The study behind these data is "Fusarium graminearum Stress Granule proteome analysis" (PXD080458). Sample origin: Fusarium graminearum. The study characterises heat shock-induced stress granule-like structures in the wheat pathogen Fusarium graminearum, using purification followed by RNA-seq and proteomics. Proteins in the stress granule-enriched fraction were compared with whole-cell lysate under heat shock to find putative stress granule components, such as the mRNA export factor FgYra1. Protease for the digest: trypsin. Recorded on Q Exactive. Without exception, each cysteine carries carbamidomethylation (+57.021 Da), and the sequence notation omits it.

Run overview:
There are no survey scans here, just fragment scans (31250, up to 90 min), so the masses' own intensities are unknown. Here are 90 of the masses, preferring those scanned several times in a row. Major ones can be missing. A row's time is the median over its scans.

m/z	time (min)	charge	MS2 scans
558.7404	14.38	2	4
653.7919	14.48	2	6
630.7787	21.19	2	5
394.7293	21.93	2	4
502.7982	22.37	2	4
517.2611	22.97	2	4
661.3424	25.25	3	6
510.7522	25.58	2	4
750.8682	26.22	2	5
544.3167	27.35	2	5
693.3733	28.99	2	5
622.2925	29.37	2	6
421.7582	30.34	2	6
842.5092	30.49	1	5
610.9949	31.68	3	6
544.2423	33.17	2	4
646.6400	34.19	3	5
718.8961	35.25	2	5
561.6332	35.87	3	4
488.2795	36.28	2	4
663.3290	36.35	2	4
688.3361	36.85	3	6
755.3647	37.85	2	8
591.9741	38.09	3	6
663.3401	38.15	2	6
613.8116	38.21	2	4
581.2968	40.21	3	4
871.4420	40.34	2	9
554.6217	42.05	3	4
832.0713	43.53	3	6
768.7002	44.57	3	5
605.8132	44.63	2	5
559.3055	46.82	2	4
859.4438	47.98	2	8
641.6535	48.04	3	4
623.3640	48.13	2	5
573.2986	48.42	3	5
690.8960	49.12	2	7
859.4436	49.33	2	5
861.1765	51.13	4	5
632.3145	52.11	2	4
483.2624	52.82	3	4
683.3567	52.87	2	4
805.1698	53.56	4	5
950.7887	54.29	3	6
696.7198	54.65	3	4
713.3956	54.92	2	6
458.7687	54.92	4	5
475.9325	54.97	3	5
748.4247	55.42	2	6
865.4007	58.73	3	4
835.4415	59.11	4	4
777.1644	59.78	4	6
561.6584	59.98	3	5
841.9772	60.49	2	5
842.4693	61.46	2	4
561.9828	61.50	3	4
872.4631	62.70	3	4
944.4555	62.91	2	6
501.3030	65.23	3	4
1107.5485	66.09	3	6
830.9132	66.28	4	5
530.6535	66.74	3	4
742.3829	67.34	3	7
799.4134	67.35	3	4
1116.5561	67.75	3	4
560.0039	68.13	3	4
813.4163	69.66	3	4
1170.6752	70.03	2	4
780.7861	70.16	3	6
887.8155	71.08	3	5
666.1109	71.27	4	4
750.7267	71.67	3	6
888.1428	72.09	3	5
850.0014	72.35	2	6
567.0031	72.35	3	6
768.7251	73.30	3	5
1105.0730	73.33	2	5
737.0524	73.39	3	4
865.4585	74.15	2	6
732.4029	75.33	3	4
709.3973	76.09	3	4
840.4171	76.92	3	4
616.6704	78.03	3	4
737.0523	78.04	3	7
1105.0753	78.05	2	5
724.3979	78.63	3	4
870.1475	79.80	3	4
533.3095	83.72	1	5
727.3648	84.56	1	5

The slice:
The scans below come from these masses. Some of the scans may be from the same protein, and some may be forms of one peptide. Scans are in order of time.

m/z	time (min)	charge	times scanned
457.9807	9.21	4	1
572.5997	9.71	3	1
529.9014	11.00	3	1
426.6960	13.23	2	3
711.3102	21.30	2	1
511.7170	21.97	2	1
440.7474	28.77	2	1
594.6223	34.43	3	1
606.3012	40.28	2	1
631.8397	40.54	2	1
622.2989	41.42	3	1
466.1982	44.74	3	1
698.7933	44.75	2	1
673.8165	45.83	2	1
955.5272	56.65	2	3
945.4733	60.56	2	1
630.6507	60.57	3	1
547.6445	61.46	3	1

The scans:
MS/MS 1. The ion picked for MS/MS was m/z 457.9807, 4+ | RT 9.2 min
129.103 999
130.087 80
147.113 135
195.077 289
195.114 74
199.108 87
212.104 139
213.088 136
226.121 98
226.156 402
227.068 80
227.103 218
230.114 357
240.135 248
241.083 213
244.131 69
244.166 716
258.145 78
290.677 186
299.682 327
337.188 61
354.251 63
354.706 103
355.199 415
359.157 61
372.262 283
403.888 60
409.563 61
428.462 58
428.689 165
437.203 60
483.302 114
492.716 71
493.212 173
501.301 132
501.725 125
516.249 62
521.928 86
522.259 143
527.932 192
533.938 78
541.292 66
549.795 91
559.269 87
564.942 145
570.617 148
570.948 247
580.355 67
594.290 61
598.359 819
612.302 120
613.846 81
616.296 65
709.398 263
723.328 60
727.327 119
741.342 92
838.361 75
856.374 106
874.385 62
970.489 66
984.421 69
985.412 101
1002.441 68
Peptide: TQEEDKKEDQPEKPK
Assignment confidence: 0.99
Protein: Pre-rRNA-processing protein ESF2 (ESF2, Q4HZ47, Gibberella zeae)
Peak labels:
m/z 129.103: y1-H2O
m/z 130.087: y1-NH3
m/z 147.113: y1
m/z 199.108: int PE-CO
m/z 212.104: b2-H2O
m/z 213.088: b2-NH3
m/z 226.121: int QP
m/z 226.156: y2-H2O
m/z 227.103: int PE
m/z 230.114: b2
m/z 240.135: int KE-H2O
m/z 244.131: int DK
m/z 244.166: y2
m/z 258.145: int KE
m/z 290.677: y5-H2O++
m/z 299.682: y5++
m/z 354.251: y3-H2O
m/z 354.706: y6-H2O++
m/z 355.199: y6-NH3++
m/z 359.157: b3
m/z 372.262: y3
m/z 409.563: y10+++
m/z 501.301: y4
m/z 533.938: y13+++
m/z 549.795: y9++
m/z 598.359: y5
m/z 613.846: y10++
m/z 970.489: y8

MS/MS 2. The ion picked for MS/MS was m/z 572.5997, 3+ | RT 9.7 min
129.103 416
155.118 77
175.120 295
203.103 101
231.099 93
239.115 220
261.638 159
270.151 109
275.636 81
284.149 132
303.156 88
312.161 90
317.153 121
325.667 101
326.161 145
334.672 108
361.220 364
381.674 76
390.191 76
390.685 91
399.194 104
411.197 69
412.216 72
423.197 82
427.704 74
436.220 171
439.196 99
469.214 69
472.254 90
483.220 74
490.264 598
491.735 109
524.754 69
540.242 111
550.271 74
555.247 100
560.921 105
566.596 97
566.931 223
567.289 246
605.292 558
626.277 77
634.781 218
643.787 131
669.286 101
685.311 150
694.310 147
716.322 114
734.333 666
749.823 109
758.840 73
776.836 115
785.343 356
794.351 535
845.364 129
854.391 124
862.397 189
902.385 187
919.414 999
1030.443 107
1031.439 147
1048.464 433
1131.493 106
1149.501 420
Peptide: KAETHTEGQEDESVR
Assignment confidence: 0.99
Protein: Pre-rRNA-processing protein ESF2 (ESF2, Q4HZ47, Gibberella zeae)
Peak labels:
m/z 175.120: y1
m/z 203.103: int ET-CO
m/z 231.099: int ET
m/z 239.115: int TH
m/z 275.636: b5-NH3++
m/z 284.149: b5++
m/z 312.161: b3-NH3
m/z 325.667: b6-H2O++
m/z 326.161: b6-NH3++
m/z 334.672: b6++
m/z 361.220: y3
m/z 390.191: b7-H2O++
m/z 390.685: b7-NH3++
m/z 399.194: b7++
m/z 412.216: b4-H2O
m/z 427.704: b8++
m/z 439.196: int AETH
m/z 472.254: y4-H2O
m/z 483.220: b9-NH3++
m/z 490.264: y4
m/z 491.735: b9++
m/z 566.596: prec-H2O+++
m/z 566.931: prec-NH3+++
m/z 567.289: b5
m/z 605.292: y5
m/z 634.781: y11-H2O++
m/z 643.787: y11++
m/z 669.286: b12-H2O++
m/z 685.311: y12-H2O++
m/z 694.310: y12++
m/z 716.322: y6-H2O
m/z 734.333: y6
m/z 749.823: y13-H2O++
m/z 758.840: y13++
m/z 785.343: y14-H2O++
m/z 794.351: y14++
m/z 845.364: y7-NH3
m/z 862.397: y7
m/z 902.385: y8-NH3
m/z 919.414: y8
m/z 1030.443: y9-H2O
m/z 1031.439: y9-NH3
m/z 1048.464: y9
m/z 1131.493: y10-H2O
m/z 1149.501: y10

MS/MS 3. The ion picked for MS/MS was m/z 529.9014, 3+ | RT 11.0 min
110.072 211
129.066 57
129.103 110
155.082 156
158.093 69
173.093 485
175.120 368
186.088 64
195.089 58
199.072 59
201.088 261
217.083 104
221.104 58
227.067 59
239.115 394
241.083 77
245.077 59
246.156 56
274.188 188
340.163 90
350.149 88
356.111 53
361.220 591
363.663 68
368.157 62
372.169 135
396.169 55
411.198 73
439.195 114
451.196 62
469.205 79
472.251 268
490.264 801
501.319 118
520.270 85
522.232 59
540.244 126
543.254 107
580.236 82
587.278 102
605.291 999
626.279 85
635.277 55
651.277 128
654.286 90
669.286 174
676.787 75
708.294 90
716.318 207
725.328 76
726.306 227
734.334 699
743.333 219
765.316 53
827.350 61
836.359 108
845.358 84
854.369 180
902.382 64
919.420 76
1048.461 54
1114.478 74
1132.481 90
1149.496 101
Relative to scan 2, this peptide measures about 128.09 Da lighter. The peaks in common include that scan's y1, y3, y4, y5, y6, y8, y9 and y10. Moved by the same mass, divided by the ion's charge: that scan's b5 to 439.195 (b4 here), b8++ to 363.663 (b7++ here).
Peptide: AETHTEGQEDESVR
Assignment confidence: 0.99
Protein: Pre-rRNA-processing protein ESF2 (ESF2, Q4HZ47, Gibberella zeae)
Peak labels:
m/z 110.072: Imm-H
m/z 158.093: y1-NH3
m/z 173.093: a2
m/z 175.120: y1
m/z 186.088: int GQ
m/z 199.072: int ES-H2O
m/z 201.088: b2
m/z 217.083: int ES
m/z 221.104: int TH-H2O
m/z 227.067: int ED-H2O
m/z 239.115: int TH
m/z 245.077: int ED
m/z 274.188: y2
m/z 340.163: int THT
m/z 350.149: int ETH-H2O
m/z 361.220: y3
m/z 363.663: b7++
m/z 368.157: int ETH
m/z 411.198: a4
m/z 439.195: b4
m/z 469.205: int ETHT
m/z 472.251: y4-H2O
m/z 490.264: y4
m/z 522.232: b5-H2O
m/z 540.244: b5
m/z 587.278: y5-H2O
m/z 605.291: y5
m/z 635.277: y11-NH3++
m/z 651.277: b6-H2O
m/z 669.286: b6
m/z 708.294: b7-H2O
m/z 716.318: y6-H2O
m/z 726.306: b7
m/z 734.334: y6
m/z 836.359: b8-H2O
m/z 845.358: y7-NH3
m/z 854.369: b8
m/z 902.382: y8-NH3
m/z 919.420: y8
m/z 1048.461: y9
m/z 1132.481: y10-NH3
m/z 1149.496: y10

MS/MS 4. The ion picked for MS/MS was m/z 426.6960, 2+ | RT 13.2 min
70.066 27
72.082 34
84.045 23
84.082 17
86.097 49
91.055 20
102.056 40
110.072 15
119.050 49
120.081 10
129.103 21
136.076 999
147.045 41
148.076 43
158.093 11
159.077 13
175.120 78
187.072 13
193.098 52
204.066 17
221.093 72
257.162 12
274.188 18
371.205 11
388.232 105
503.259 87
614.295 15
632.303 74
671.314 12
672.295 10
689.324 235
Peptide: YGEDNVR
Assignment confidence: 0.99
Protein: 4-dimethylallyltryptophan N-methyltransferase (FG08459.1, I1RW07, Gibberella zeae)
Peak labels:
m/z 72.082: Imm-V
m/z 84.045: Imm-E-H2O
m/z 102.056: Imm-E
m/z 136.076: Imm-Y
m/z 158.093: y1-NH3
m/z 159.077: int GE-CO
m/z 175.120: y1
m/z 187.072: int GE
m/z 193.098: a2
m/z 221.093: b2
m/z 257.162: y2-NH3
m/z 274.188: y2
m/z 371.205: y3-NH3
m/z 388.232: y3
m/z 503.259: y4
m/z 614.295: y5-H2O
m/z 632.303: y5
m/z 671.314: y6-H2O
m/z 672.295: y6-NH3
m/z 689.324: y6

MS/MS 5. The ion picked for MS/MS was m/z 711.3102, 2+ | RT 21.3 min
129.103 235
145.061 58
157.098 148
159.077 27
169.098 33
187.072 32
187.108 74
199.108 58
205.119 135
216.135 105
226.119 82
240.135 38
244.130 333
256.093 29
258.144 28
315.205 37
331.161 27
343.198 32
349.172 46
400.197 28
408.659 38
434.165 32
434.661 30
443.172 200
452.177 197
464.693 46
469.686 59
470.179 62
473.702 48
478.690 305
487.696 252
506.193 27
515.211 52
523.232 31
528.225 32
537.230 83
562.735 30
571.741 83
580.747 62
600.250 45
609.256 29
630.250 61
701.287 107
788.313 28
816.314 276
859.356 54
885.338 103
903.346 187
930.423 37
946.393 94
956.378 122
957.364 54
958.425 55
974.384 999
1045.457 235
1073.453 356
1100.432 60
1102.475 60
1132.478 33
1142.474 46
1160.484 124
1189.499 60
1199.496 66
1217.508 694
Peptide: DQRDDADSAVSGVS
Assignment confidence: 0.99
Protein: 4-dimethylallyltryptophan N-methyltransferase (FG08459.1, I1RW07, Gibberella zeae)
Peak labels:
m/z 129.103: int GV-CO
m/z 145.061: int SG
m/z 157.098: int GV
m/z 159.077: int SA
m/z 187.072: int DA
m/z 187.108: y2-H2O
m/z 205.119: y2
m/z 240.135: int SAV-H2O
m/z 244.130: y3-H2O
m/z 258.144: int SAV
m/z 331.161: y4-H2O
m/z 343.198: int VSGV
m/z 349.172: y4
m/z 400.197: b3
m/z 408.659: b7++
m/z 443.172: b8-H2O++
m/z 452.177: b8++
m/z 478.690: b9-H2O++
m/z 487.696: b9++
m/z 528.225: b10-H2O++
m/z 537.230: b10++
m/z 571.741: b11-H2O++
m/z 580.747: b11++
m/z 600.250: b12-H2O++
m/z 609.256: b12++
m/z 630.250: b5
m/z 701.287: b6
m/z 788.313: a7
m/z 816.314: b7
m/z 885.338: b8-H2O
m/z 903.346: b8
m/z 946.393: a9
m/z 956.378: b9-H2O
m/z 957.364: b9-NH3
m/z 974.384: b9
m/z 1045.457: a10
m/z 1073.453: b10
m/z 1142.474: b11-H2O
m/z 1160.484: b11
m/z 1199.496: b12-H2O
m/z 1217.508: b12

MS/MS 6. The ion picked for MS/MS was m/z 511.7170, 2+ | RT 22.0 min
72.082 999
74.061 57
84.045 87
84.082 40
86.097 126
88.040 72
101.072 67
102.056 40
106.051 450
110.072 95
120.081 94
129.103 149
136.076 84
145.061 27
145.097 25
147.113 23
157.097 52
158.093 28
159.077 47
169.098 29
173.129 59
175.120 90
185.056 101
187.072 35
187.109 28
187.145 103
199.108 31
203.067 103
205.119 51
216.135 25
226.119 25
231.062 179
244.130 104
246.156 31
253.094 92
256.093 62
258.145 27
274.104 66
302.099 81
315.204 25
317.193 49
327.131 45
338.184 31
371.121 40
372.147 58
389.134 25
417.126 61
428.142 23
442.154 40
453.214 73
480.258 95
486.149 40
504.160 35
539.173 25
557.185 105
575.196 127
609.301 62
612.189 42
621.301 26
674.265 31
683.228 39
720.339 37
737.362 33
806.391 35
Against scan 5, the neutral mass is about 399.19 Da lighter. The peaks in common include that scan's y2. Shifted by that mass: scan 5's b5 to 231.062 (b2 here), b6 to 302.099 (b3 here), b7 to 417.126 (b4 here), b8 to 504.160 (b5 here), b9 to 575.196 (b6 here).
Peptide: DDADSAVSGVS
Assignment confidence: 0.99
Protein: 4-dimethylallyltryptophan N-methyltransferase (FG08459.1, I1RW07, Gibberella zeae)
Peak labels:
m/z 72.082: Imm-V
m/z 88.040: a1
m/z 106.051: y1
m/z 129.103: int GV-CO
m/z 145.061: int SG
m/z 157.097: int GV
m/z 159.077: int SA
m/z 187.072: int DA
m/z 187.109: y2-H2O
m/z 203.067: a2
m/z 205.119: y2
m/z 231.062: b2
m/z 244.130: y3-H2O
m/z 258.145: int SAV
m/z 274.104: a3
m/z 302.099: b3
m/z 389.134: a4
m/z 417.126: b4
m/z 486.149: b5-H2O
m/z 504.160: b5
m/z 557.185: b6-H2O
m/z 575.196: b6
m/z 674.265: b7

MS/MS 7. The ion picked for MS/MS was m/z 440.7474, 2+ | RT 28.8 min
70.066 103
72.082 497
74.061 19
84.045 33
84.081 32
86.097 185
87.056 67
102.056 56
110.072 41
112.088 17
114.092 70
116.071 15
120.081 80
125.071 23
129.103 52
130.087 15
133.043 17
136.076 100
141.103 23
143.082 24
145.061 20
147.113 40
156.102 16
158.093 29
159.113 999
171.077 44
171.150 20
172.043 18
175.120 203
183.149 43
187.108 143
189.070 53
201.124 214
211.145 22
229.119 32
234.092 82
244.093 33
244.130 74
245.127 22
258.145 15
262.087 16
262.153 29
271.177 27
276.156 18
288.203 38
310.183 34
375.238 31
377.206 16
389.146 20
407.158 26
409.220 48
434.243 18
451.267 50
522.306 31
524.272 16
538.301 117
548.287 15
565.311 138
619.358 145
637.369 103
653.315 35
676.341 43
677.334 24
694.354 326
Peptide: SGVVYLSR
Assignment confidence: 0.99
Protein: Pre-rRNA-processing protein ESF2 (ESF2, Q4HZ47, Gibberella zeae)
Peak labels:
m/z 72.082: Imm-V
m/z 86.097: Imm-L/I
m/z 112.088: Imm-R-NH3
m/z 136.076: Imm-Y
m/z 145.061: b2
m/z 158.093: y1-NH3
m/z 175.120: y1
m/z 244.130: b3
m/z 245.127: y2-NH3
m/z 262.153: y2
m/z 310.183: y5-H2O++
m/z 375.238: y3
m/z 538.301: y4
m/z 619.358: y5-H2O
m/z 637.369: y5

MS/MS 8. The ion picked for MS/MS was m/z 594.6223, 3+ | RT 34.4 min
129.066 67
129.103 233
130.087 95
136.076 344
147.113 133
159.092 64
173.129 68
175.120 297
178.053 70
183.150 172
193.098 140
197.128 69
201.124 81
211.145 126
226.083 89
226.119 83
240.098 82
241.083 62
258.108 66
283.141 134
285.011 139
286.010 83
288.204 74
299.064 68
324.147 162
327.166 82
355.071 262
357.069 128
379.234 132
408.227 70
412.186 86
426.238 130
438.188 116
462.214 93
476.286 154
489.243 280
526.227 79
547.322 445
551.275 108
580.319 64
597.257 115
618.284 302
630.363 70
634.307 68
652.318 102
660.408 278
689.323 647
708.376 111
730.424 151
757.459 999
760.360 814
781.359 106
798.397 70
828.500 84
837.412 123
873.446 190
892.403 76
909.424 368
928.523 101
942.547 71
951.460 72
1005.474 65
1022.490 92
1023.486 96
Peptide: WHNLTEQIAAENAER
Assignment confidence: 0.99
Protein: Pre-rRNA-processing protein ESF2 (ESF2, Q4HZ47, Gibberella zeae)
Peak labels:
m/z 159.092: Imm-W
m/z 175.120: y1
m/z 324.147: b2
m/z 438.188: b3
m/z 489.243: y4
m/z 551.275: b4
m/z 618.284: y5
m/z 634.307: b5-H2O
m/z 652.318: b5
m/z 689.323: y6
m/z 760.360: y7
m/z 781.359: b6
m/z 798.397: y14++
m/z 873.446: y8
m/z 892.403: b7-NH3
m/z 909.424: b7
m/z 1005.474: b8-NH3
Looks chimeric with: VPAGTPGQENAPLATSIR, 3+, precursor 593.65. Ions: b2 197.128, y2 288.204, b5 426.238, y4 476.286, y5 547.322, y6 660.408, y7 757.459, y8 828.500, b9 837.412, b10 951.460, b11 1022.490

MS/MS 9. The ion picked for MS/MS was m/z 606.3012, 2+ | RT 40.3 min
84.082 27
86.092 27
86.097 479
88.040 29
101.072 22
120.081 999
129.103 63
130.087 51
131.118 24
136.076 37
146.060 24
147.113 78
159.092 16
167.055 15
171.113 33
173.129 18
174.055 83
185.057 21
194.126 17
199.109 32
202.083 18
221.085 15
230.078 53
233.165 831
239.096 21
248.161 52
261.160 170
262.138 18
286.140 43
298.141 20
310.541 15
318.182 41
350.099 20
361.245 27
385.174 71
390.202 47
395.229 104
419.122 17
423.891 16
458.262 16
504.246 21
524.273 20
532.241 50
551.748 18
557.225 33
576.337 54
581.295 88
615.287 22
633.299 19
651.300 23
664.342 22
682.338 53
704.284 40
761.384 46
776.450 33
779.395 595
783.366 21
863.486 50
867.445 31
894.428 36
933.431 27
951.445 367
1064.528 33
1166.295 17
Peptide: FLGDPTGEFTK
Assignment confidence: 0.99
Protein: Thioredoxin domain-containing protein (FUG_LOCUS431718, A0A2H3FDT9, Gibberella zeae)
Peak labels:
m/z 84.082: Imm-K-NH3
m/z 86.097: Imm-L/I
m/z 88.040: Imm-D
m/z 120.081: Imm-F
m/z 129.103: y1-H2O
m/z 130.087: y1-NH3
m/z 147.113: y1
m/z 171.113: int LG
m/z 199.109: int PT
m/z 233.165: a2
m/z 248.161: y2
m/z 261.160: b2
m/z 286.140: int LGD
m/z 318.182: b3
m/z 385.174: int PTGE
m/z 390.202: y7++
m/z 395.229: y3
m/z 524.273: y4
m/z 532.241: int PTGEF
m/z 581.295: y5
m/z 682.338: y6
m/z 761.384: y7-H2O
m/z 779.395: y7
m/z 894.428: y8
m/z 933.431: y9-H2O
m/z 951.445: y9
m/z 1064.528: y10

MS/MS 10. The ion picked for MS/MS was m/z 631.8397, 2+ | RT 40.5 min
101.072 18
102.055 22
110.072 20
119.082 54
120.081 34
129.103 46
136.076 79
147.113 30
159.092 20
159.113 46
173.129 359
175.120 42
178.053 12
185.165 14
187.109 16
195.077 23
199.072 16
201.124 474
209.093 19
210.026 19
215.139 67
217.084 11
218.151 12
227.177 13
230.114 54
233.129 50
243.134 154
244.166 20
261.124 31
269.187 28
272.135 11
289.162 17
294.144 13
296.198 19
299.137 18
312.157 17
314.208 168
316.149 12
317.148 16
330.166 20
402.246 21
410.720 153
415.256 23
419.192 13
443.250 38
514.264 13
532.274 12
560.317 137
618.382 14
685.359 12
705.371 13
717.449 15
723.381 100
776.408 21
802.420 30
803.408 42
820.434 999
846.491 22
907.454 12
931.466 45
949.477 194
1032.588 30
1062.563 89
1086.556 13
Peptide: SLLEPYGTINR
Assignment confidence: 0.99
Protein: Pre-rRNA-processing protein ESF2 (ESF2, Q4HZ47, Gibberella zeae)
Peak labels:
m/z 102.055: Imm-E
m/z 136.076: Imm-Y
m/z 173.129: a2
m/z 175.120: y1
m/z 201.124: b2
m/z 215.139: int TI
m/z 227.177: int LL
m/z 233.129: int PY-CO
m/z 243.134: int LE
m/z 261.124: int PY
m/z 272.135: y2-NH3
m/z 289.162: y2
m/z 296.198: b3-H2O
m/z 314.208: b3
m/z 402.246: y3
m/z 410.720: y7++
m/z 415.256: a4
m/z 419.192: int PYGT
m/z 443.250: b4
m/z 560.317: y5
m/z 685.359: b6-H2O
m/z 705.371: y6-H2O
m/z 723.381: y6
m/z 802.420: y7-H2O
m/z 803.408: y7-NH3
m/z 820.434: y7
m/z 931.466: y8-H2O
m/z 949.477: y8
m/z 1062.563: y9

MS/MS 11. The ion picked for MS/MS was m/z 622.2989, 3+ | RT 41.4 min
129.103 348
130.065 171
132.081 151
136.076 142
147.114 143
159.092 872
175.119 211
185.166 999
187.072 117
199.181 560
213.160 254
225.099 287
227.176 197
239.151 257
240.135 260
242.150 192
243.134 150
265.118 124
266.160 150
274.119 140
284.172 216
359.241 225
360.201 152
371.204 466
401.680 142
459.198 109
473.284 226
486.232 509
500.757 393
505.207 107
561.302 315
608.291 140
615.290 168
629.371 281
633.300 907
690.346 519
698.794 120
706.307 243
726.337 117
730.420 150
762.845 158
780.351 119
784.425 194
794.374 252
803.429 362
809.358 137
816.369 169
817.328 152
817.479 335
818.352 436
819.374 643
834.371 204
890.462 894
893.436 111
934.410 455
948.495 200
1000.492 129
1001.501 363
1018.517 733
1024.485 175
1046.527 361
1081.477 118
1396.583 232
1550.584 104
Peptide: VIQKGEEFDWFDSHK
Assignment confidence: 0.99
Protein: 4-dimethylallyltryptophan N-methyltransferase (FG08459.1, I1RW07, Gibberella zeae)
Peak labels:
m/z 129.103: y1-H2O
m/z 147.114: y1
m/z 159.092: Imm-W
m/z 185.166: a2
m/z 187.072: int GE
m/z 213.160: b2
m/z 225.099: int SH
m/z 242.150: int IQ
m/z 266.160: y2-H2O
m/z 284.172: y2
m/z 371.204: y3
m/z 401.680: y6-NH3++
m/z 459.198: y7-NH3++
m/z 486.232: y4
m/z 608.291: b10-NH3++
m/z 615.290: y5-H2O
m/z 633.300: y5
m/z 690.346: b11++
m/z 698.794: y11++
m/z 762.845: y12++
m/z 784.425: b7
m/z 818.352: y13-NH3++
m/z 819.374: y6
m/z 934.410: y7
m/z 1018.517: a9
m/z 1046.527: b9
m/z 1081.477: y8
m/z 1396.583: y11

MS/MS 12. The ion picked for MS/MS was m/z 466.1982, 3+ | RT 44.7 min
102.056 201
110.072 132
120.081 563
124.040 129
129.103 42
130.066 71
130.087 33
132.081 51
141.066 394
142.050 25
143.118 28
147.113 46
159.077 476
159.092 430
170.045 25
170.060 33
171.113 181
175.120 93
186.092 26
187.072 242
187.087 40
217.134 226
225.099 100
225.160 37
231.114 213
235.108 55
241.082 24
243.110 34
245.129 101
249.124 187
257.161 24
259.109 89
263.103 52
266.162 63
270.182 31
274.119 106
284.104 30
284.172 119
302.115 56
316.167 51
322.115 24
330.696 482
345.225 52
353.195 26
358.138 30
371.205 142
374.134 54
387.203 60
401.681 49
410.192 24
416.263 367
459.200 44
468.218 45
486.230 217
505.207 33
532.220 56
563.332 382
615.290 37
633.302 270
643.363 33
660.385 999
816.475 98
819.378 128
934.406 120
Compared with scan 11, this peptide measures about 468.30 Da lighter. Recurring here: scan 11's y1, y2, y3, y4, y5, y6 and y7.
Peptide: GEEFDWFDSHK
Assignment confidence: 0.99
Protein: 4-dimethylallyltryptophan N-methyltransferase (FG08459.1, I1RW07, Gibberella zeae)
Peak labels:
m/z 102.056: Imm-E
m/z 110.072: Imm-H
m/z 120.081: Imm-F
m/z 129.103: y1-H2O
m/z 130.087: y1-NH3
m/z 147.113: y1
m/z 159.077: a2
m/z 159.092: Imm-W
m/z 187.072: b2
m/z 235.108: y4-NH3++
m/z 266.162: y2-H2O
m/z 284.172: y2
m/z 353.195: y3-H2O
m/z 371.205: y3
m/z 401.681: y6-NH3++
m/z 410.192: y6++
m/z 459.200: y7-NH3++
m/z 468.218: y4-H2O
m/z 486.230: y4
m/z 615.290: y5-H2O
m/z 633.302: y5
m/z 819.378: y6
m/z 934.406: y7

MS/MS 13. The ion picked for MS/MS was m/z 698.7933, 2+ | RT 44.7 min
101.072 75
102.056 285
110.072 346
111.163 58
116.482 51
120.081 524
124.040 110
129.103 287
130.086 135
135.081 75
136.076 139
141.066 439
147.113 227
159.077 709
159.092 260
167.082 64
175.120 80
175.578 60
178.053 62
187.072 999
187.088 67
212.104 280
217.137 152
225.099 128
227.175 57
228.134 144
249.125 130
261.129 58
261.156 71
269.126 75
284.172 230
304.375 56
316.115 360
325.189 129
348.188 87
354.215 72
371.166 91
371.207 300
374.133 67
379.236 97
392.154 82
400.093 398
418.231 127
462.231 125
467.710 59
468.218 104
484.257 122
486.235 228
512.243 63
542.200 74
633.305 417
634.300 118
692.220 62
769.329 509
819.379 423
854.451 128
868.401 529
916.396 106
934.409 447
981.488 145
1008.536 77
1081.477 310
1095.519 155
The same neutral mass as scan 12, in a different charge state and at about the same time. Recurring here: that scan's b2, y1, y2, y3, y4, y5, y6 and y7.
Peptide: GEEFDWFDSHK
Assignment confidence: 0.99
Protein: 4-dimethylallyltryptophan N-methyltransferase (FG08459.1, I1RW07, Gibberella zeae)
Peak labels:
m/z 102.056: Imm-E
m/z 110.072: Imm-H
m/z 120.081: Imm-F
m/z 129.103: y1-H2O
m/z 130.086: y1-NH3
m/z 147.113: y1
m/z 159.077: a2
m/z 159.092: Imm-W
m/z 187.072: b2
m/z 225.099: int SH
m/z 284.172: y2
m/z 316.115: b3
m/z 371.207: y3
m/z 467.710: y7++
m/z 468.218: y4-H2O
m/z 486.235: y4
m/z 633.305: y5
m/z 819.379: y6
m/z 916.396: y7-H2O
m/z 934.409: y7
m/z 1081.477: y8

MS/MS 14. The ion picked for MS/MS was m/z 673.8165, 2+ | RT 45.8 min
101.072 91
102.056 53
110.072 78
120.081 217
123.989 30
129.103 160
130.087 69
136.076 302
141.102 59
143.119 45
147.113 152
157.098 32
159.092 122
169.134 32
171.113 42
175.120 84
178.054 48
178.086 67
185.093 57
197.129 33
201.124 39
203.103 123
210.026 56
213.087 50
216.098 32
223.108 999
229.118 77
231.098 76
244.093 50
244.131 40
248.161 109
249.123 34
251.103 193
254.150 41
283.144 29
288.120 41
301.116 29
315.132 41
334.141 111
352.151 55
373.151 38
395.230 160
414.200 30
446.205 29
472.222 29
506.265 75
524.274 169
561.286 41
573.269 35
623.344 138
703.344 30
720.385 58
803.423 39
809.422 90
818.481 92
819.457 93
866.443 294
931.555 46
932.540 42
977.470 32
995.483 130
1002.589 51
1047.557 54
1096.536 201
Peptide: SYTEGWVEFTK
Assignment confidence: 0.99
Protein: Pre-rRNA-processing protein ESF2 (ESF2, Q4HZ47, Gibberella zeae)
Peak labels:
m/z 102.056: Imm-E
m/z 120.081: Imm-F
m/z 129.103: y1-H2O
m/z 130.087: y1-NH3
m/z 136.076: Imm-Y
m/z 147.113: y1
m/z 159.092: Imm-W
m/z 201.124: int VE-CO
m/z 203.103: int TE-CO
m/z 213.087: int TE-H2O
m/z 223.108: a2
m/z 229.118: int VE
m/z 231.098: int TE
m/z 248.161: y2
m/z 249.123: int FT
m/z 251.103: b2
m/z 288.120: int TEG
m/z 334.141: b3-H2O
m/z 352.151: b3
m/z 373.151: int EGW
m/z 395.230: y3
m/z 472.222: int EGWV
m/z 506.265: y4-H2O
m/z 524.274: y4
m/z 623.344: y5
m/z 809.422: y6
m/z 866.443: y7
m/z 977.470: y8-H2O
m/z 995.483: y8
m/z 1096.536: y9

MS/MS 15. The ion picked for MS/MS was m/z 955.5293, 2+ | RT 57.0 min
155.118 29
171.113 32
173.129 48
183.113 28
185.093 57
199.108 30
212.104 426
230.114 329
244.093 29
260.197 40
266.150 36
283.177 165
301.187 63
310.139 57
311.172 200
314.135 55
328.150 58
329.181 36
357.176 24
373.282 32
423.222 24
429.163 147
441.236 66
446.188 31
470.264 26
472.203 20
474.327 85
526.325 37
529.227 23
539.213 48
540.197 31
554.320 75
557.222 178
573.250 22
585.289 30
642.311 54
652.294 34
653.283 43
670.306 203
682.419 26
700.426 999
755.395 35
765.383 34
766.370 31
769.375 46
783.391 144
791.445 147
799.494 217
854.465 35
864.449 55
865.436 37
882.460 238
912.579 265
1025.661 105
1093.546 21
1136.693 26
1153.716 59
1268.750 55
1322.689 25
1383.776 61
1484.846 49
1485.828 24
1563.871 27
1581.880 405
Peptide: none found

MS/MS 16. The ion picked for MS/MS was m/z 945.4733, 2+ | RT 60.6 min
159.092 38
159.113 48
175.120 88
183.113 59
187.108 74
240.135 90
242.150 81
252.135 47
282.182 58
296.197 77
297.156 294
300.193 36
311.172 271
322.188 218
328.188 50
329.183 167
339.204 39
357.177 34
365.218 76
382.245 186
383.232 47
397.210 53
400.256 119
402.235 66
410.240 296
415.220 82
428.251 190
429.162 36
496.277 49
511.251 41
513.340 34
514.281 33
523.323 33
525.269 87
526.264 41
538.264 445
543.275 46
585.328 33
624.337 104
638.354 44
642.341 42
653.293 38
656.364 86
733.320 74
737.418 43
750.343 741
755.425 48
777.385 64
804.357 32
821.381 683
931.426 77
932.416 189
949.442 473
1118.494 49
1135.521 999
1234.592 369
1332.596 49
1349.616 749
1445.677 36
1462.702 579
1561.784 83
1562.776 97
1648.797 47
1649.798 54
Peptide: AGLSVIDVWQAPDSEFR
Assignment confidence: 0.99
Protein: 4-dimethylallyltryptophan N-methyltransferase (FG08459.1, I1RW07, Gibberella zeae)
Peak labels:
m/z 159.092: Imm-W
m/z 159.113: int SV-CO
m/z 175.120: y1
m/z 187.108: int SV
m/z 242.150: b3
m/z 282.182: int LSV-H2O
m/z 297.156: int QAP
m/z 300.193: int LSV
m/z 311.172: b4-H2O
m/z 322.188: y2
m/z 328.188: int VID
m/z 329.183: b4
m/z 400.256: a5
m/z 410.240: b5-H2O
m/z 415.220: int SVID
m/z 428.251: b5
m/z 429.162: int PDSE
m/z 523.323: b6-H2O
m/z 538.264: y4
m/z 638.354: b7-H2O
m/z 653.293: y5
m/z 656.364: b7
m/z 733.320: y6-NH3
m/z 737.418: b8-H2O
m/z 750.343: y6
m/z 755.425: b8
m/z 804.357: y7-NH3
m/z 821.381: y7
m/z 931.426: y8-H2O
m/z 932.416: y8-NH3
m/z 949.442: y8
m/z 1118.494: y9-NH3
m/z 1135.521: y9
m/z 1234.592: y10
m/z 1332.596: y11-NH3
m/z 1349.616: y11
m/z 1445.677: y12-NH3
m/z 1462.702: y12
m/z 1648.797: y14
m/z 1649.798: y14 13C

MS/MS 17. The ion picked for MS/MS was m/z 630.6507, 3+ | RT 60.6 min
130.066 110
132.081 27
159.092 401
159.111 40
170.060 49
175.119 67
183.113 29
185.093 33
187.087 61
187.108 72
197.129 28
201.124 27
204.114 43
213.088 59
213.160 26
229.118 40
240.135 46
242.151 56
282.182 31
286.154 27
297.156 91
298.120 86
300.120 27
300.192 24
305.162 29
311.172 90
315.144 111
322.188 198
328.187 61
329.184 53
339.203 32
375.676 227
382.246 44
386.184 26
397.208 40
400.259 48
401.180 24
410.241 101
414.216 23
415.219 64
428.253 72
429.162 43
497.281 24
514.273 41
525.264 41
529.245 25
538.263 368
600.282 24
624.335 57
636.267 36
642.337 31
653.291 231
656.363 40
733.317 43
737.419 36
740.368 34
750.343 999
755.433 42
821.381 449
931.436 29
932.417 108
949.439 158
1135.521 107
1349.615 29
Same neutral mass as scan 16, at another charge and at about the same time. Shared peaks include that scan's y2, y4, y5, y6, y7, y8, y9 and y11.
Peptide: AGLSVIDVWQAPDSEFR
Assignment confidence: 0.99
Protein: 4-dimethylallyltryptophan N-methyltransferase (FG08459.1, I1RW07, Gibberella zeae)
Peak labels:
m/z 159.092: Imm-W
m/z 159.111: int SV-CO
m/z 175.119: y1
m/z 183.113: int LS-H2O
m/z 185.093: int PD-CO
m/z 187.108: int SV
m/z 201.124: int LS
m/z 213.088: int PD
m/z 213.160: int VI
m/z 229.118: int ID
m/z 242.151: b3
m/z 282.182: int LSV-H2O
m/z 286.154: int VW
m/z 297.156: int QAP
m/z 300.120: int PDS
m/z 300.192: int LSV
m/z 305.162: y2-NH3
m/z 311.172: b4-H2O
m/z 315.144: int WQ
m/z 322.188: y2
m/z 328.187: int VID
m/z 329.184: b4
m/z 375.676: y6++
m/z 386.184: int WQA
m/z 400.259: a5
m/z 401.180: int DVW
m/z 410.241: b5-H2O
m/z 414.216: int VWQ
m/z 415.219: int SVID
m/z 428.253: b5
m/z 429.162: int PDSE
m/z 529.245: int DVWQ
m/z 538.263: y4
m/z 636.267: y5-NH3
m/z 653.291: y5
m/z 656.363: b7
m/z 733.317: y6-NH3
m/z 737.419: b8-H2O
m/z 750.343: y6
m/z 755.433: b8
m/z 821.381: y7
m/z 931.436: y8-H2O
m/z 932.417: y8-NH3
m/z 949.439: y8
m/z 1135.521: y9
m/z 1349.615: y11

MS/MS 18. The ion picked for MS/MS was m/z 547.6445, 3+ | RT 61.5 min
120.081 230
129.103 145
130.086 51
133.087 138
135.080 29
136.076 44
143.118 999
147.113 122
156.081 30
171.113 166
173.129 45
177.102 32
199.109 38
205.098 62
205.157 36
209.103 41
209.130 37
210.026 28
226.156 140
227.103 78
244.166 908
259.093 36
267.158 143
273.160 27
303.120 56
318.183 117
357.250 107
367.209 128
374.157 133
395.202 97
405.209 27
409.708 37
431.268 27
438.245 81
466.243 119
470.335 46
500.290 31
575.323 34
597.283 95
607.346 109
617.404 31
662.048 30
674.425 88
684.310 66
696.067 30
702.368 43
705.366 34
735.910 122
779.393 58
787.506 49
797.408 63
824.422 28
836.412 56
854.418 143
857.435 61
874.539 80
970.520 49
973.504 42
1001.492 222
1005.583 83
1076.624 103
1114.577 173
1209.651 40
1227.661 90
Peptide: GLGSLHAMSLGFLLPK
Assignment confidence: 0.99
Protein: Cytosolic Fe-S cluster assembly factor CFD1 (CFD1, Q4I174, Gibberella zeae)
Peak labels:
m/z 120.081: Imm-F
m/z 129.103: y1-H2O
m/z 130.086: y1-NH3
m/z 143.118: a2
m/z 147.113: y1
m/z 171.113: b2
m/z 177.102: int GF-CO
m/z 205.098: int GF
m/z 209.103: int HA
m/z 226.156: y2-H2O
m/z 244.166: y2
m/z 318.183: int LGF
m/z 357.250: y3
m/z 395.202: int GSLH
m/z 431.268: int LGFL
m/z 470.335: y4
m/z 607.346: y11++
m/z 617.404: y5
m/z 674.425: y6
m/z 735.910: y14++
m/z 787.506: y7
m/z 836.412: b9-H2O
m/z 854.418: b9
m/z 874.539: y8
m/z 1005.583: y9
m/z 1076.624: y10

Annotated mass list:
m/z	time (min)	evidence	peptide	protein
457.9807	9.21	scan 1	TQEEDKKEDQPEKPK	ESF2
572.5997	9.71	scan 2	KAETHTEGQEDESVR	ESF2
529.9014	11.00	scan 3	AETHTEGQEDESVR	ESF2
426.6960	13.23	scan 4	YGEDNVR	4-dimethylallyltryptophan N-methyltransferase (I1RW07)
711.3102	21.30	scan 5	DQRDDADSAVSGVS	4-dimethylallyltryptophan N-methyltransferase (I1RW07)
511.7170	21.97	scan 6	DDADSAVSGVS	4-dimethylallyltryptophan N-methyltransferase (I1RW07)
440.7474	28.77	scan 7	SGVVYLSR	ESF2
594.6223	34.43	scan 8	WHNLTEQIAAENAER	ESF2
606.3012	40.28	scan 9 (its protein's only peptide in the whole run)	FLGDPTGEFTK	Thioredoxin domain-containing protein (A0A2H3FDT9) (rests on one peptide)
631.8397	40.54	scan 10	SLLEPYGTINR	ESF2
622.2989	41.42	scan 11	VIQKGEEFDWFDSHK	4-dimethylallyltryptophan N-methyltransferase (I1RW07)
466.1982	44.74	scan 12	GEEFDWFDSHK	4-dimethylallyltryptophan N-methyltransferase (I1RW07)
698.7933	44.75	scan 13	GEEFDWFDSHK	4-dimethylallyltryptophan N-methyltransferase (I1RW07)
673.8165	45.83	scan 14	SYTEGWVEFTK	ESF2
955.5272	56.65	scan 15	unknown	-
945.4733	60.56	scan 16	AGLSVIDVWQAPDSEFR	4-dimethylallyltryptophan N-methyltransferase (I1RW07)
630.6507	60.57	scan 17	AGLSVIDVWQAPDSEFR	4-dimethylallyltryptophan N-methyltransferase (I1RW07)
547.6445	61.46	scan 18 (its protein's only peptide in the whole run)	GLGSLHAMSLGFLLPK	CFD1 (rests on one peptide)

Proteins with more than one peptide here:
- Scans 1, 2, 3, 7, 8, 10 and 14: 7 peptides of Pre-rRNA-processing protein ESF2 (ESF2, Q4HZ47, Gibberella zeae). These scans cover residues 70-84, 117-124, 136-146, 170-180, 219-233 and 274-288 of its 321 residues.
- Scans 4, 5, 6, 11, 12, 13, 16 and 17: 6 peptides of 4-dimethylallyltryptophan N-methyltransferase (FG08459.1, I1RW07, Gibberella zeae). These scans cover residues 291-312, 318-334 and 345-358 of its 358 residues.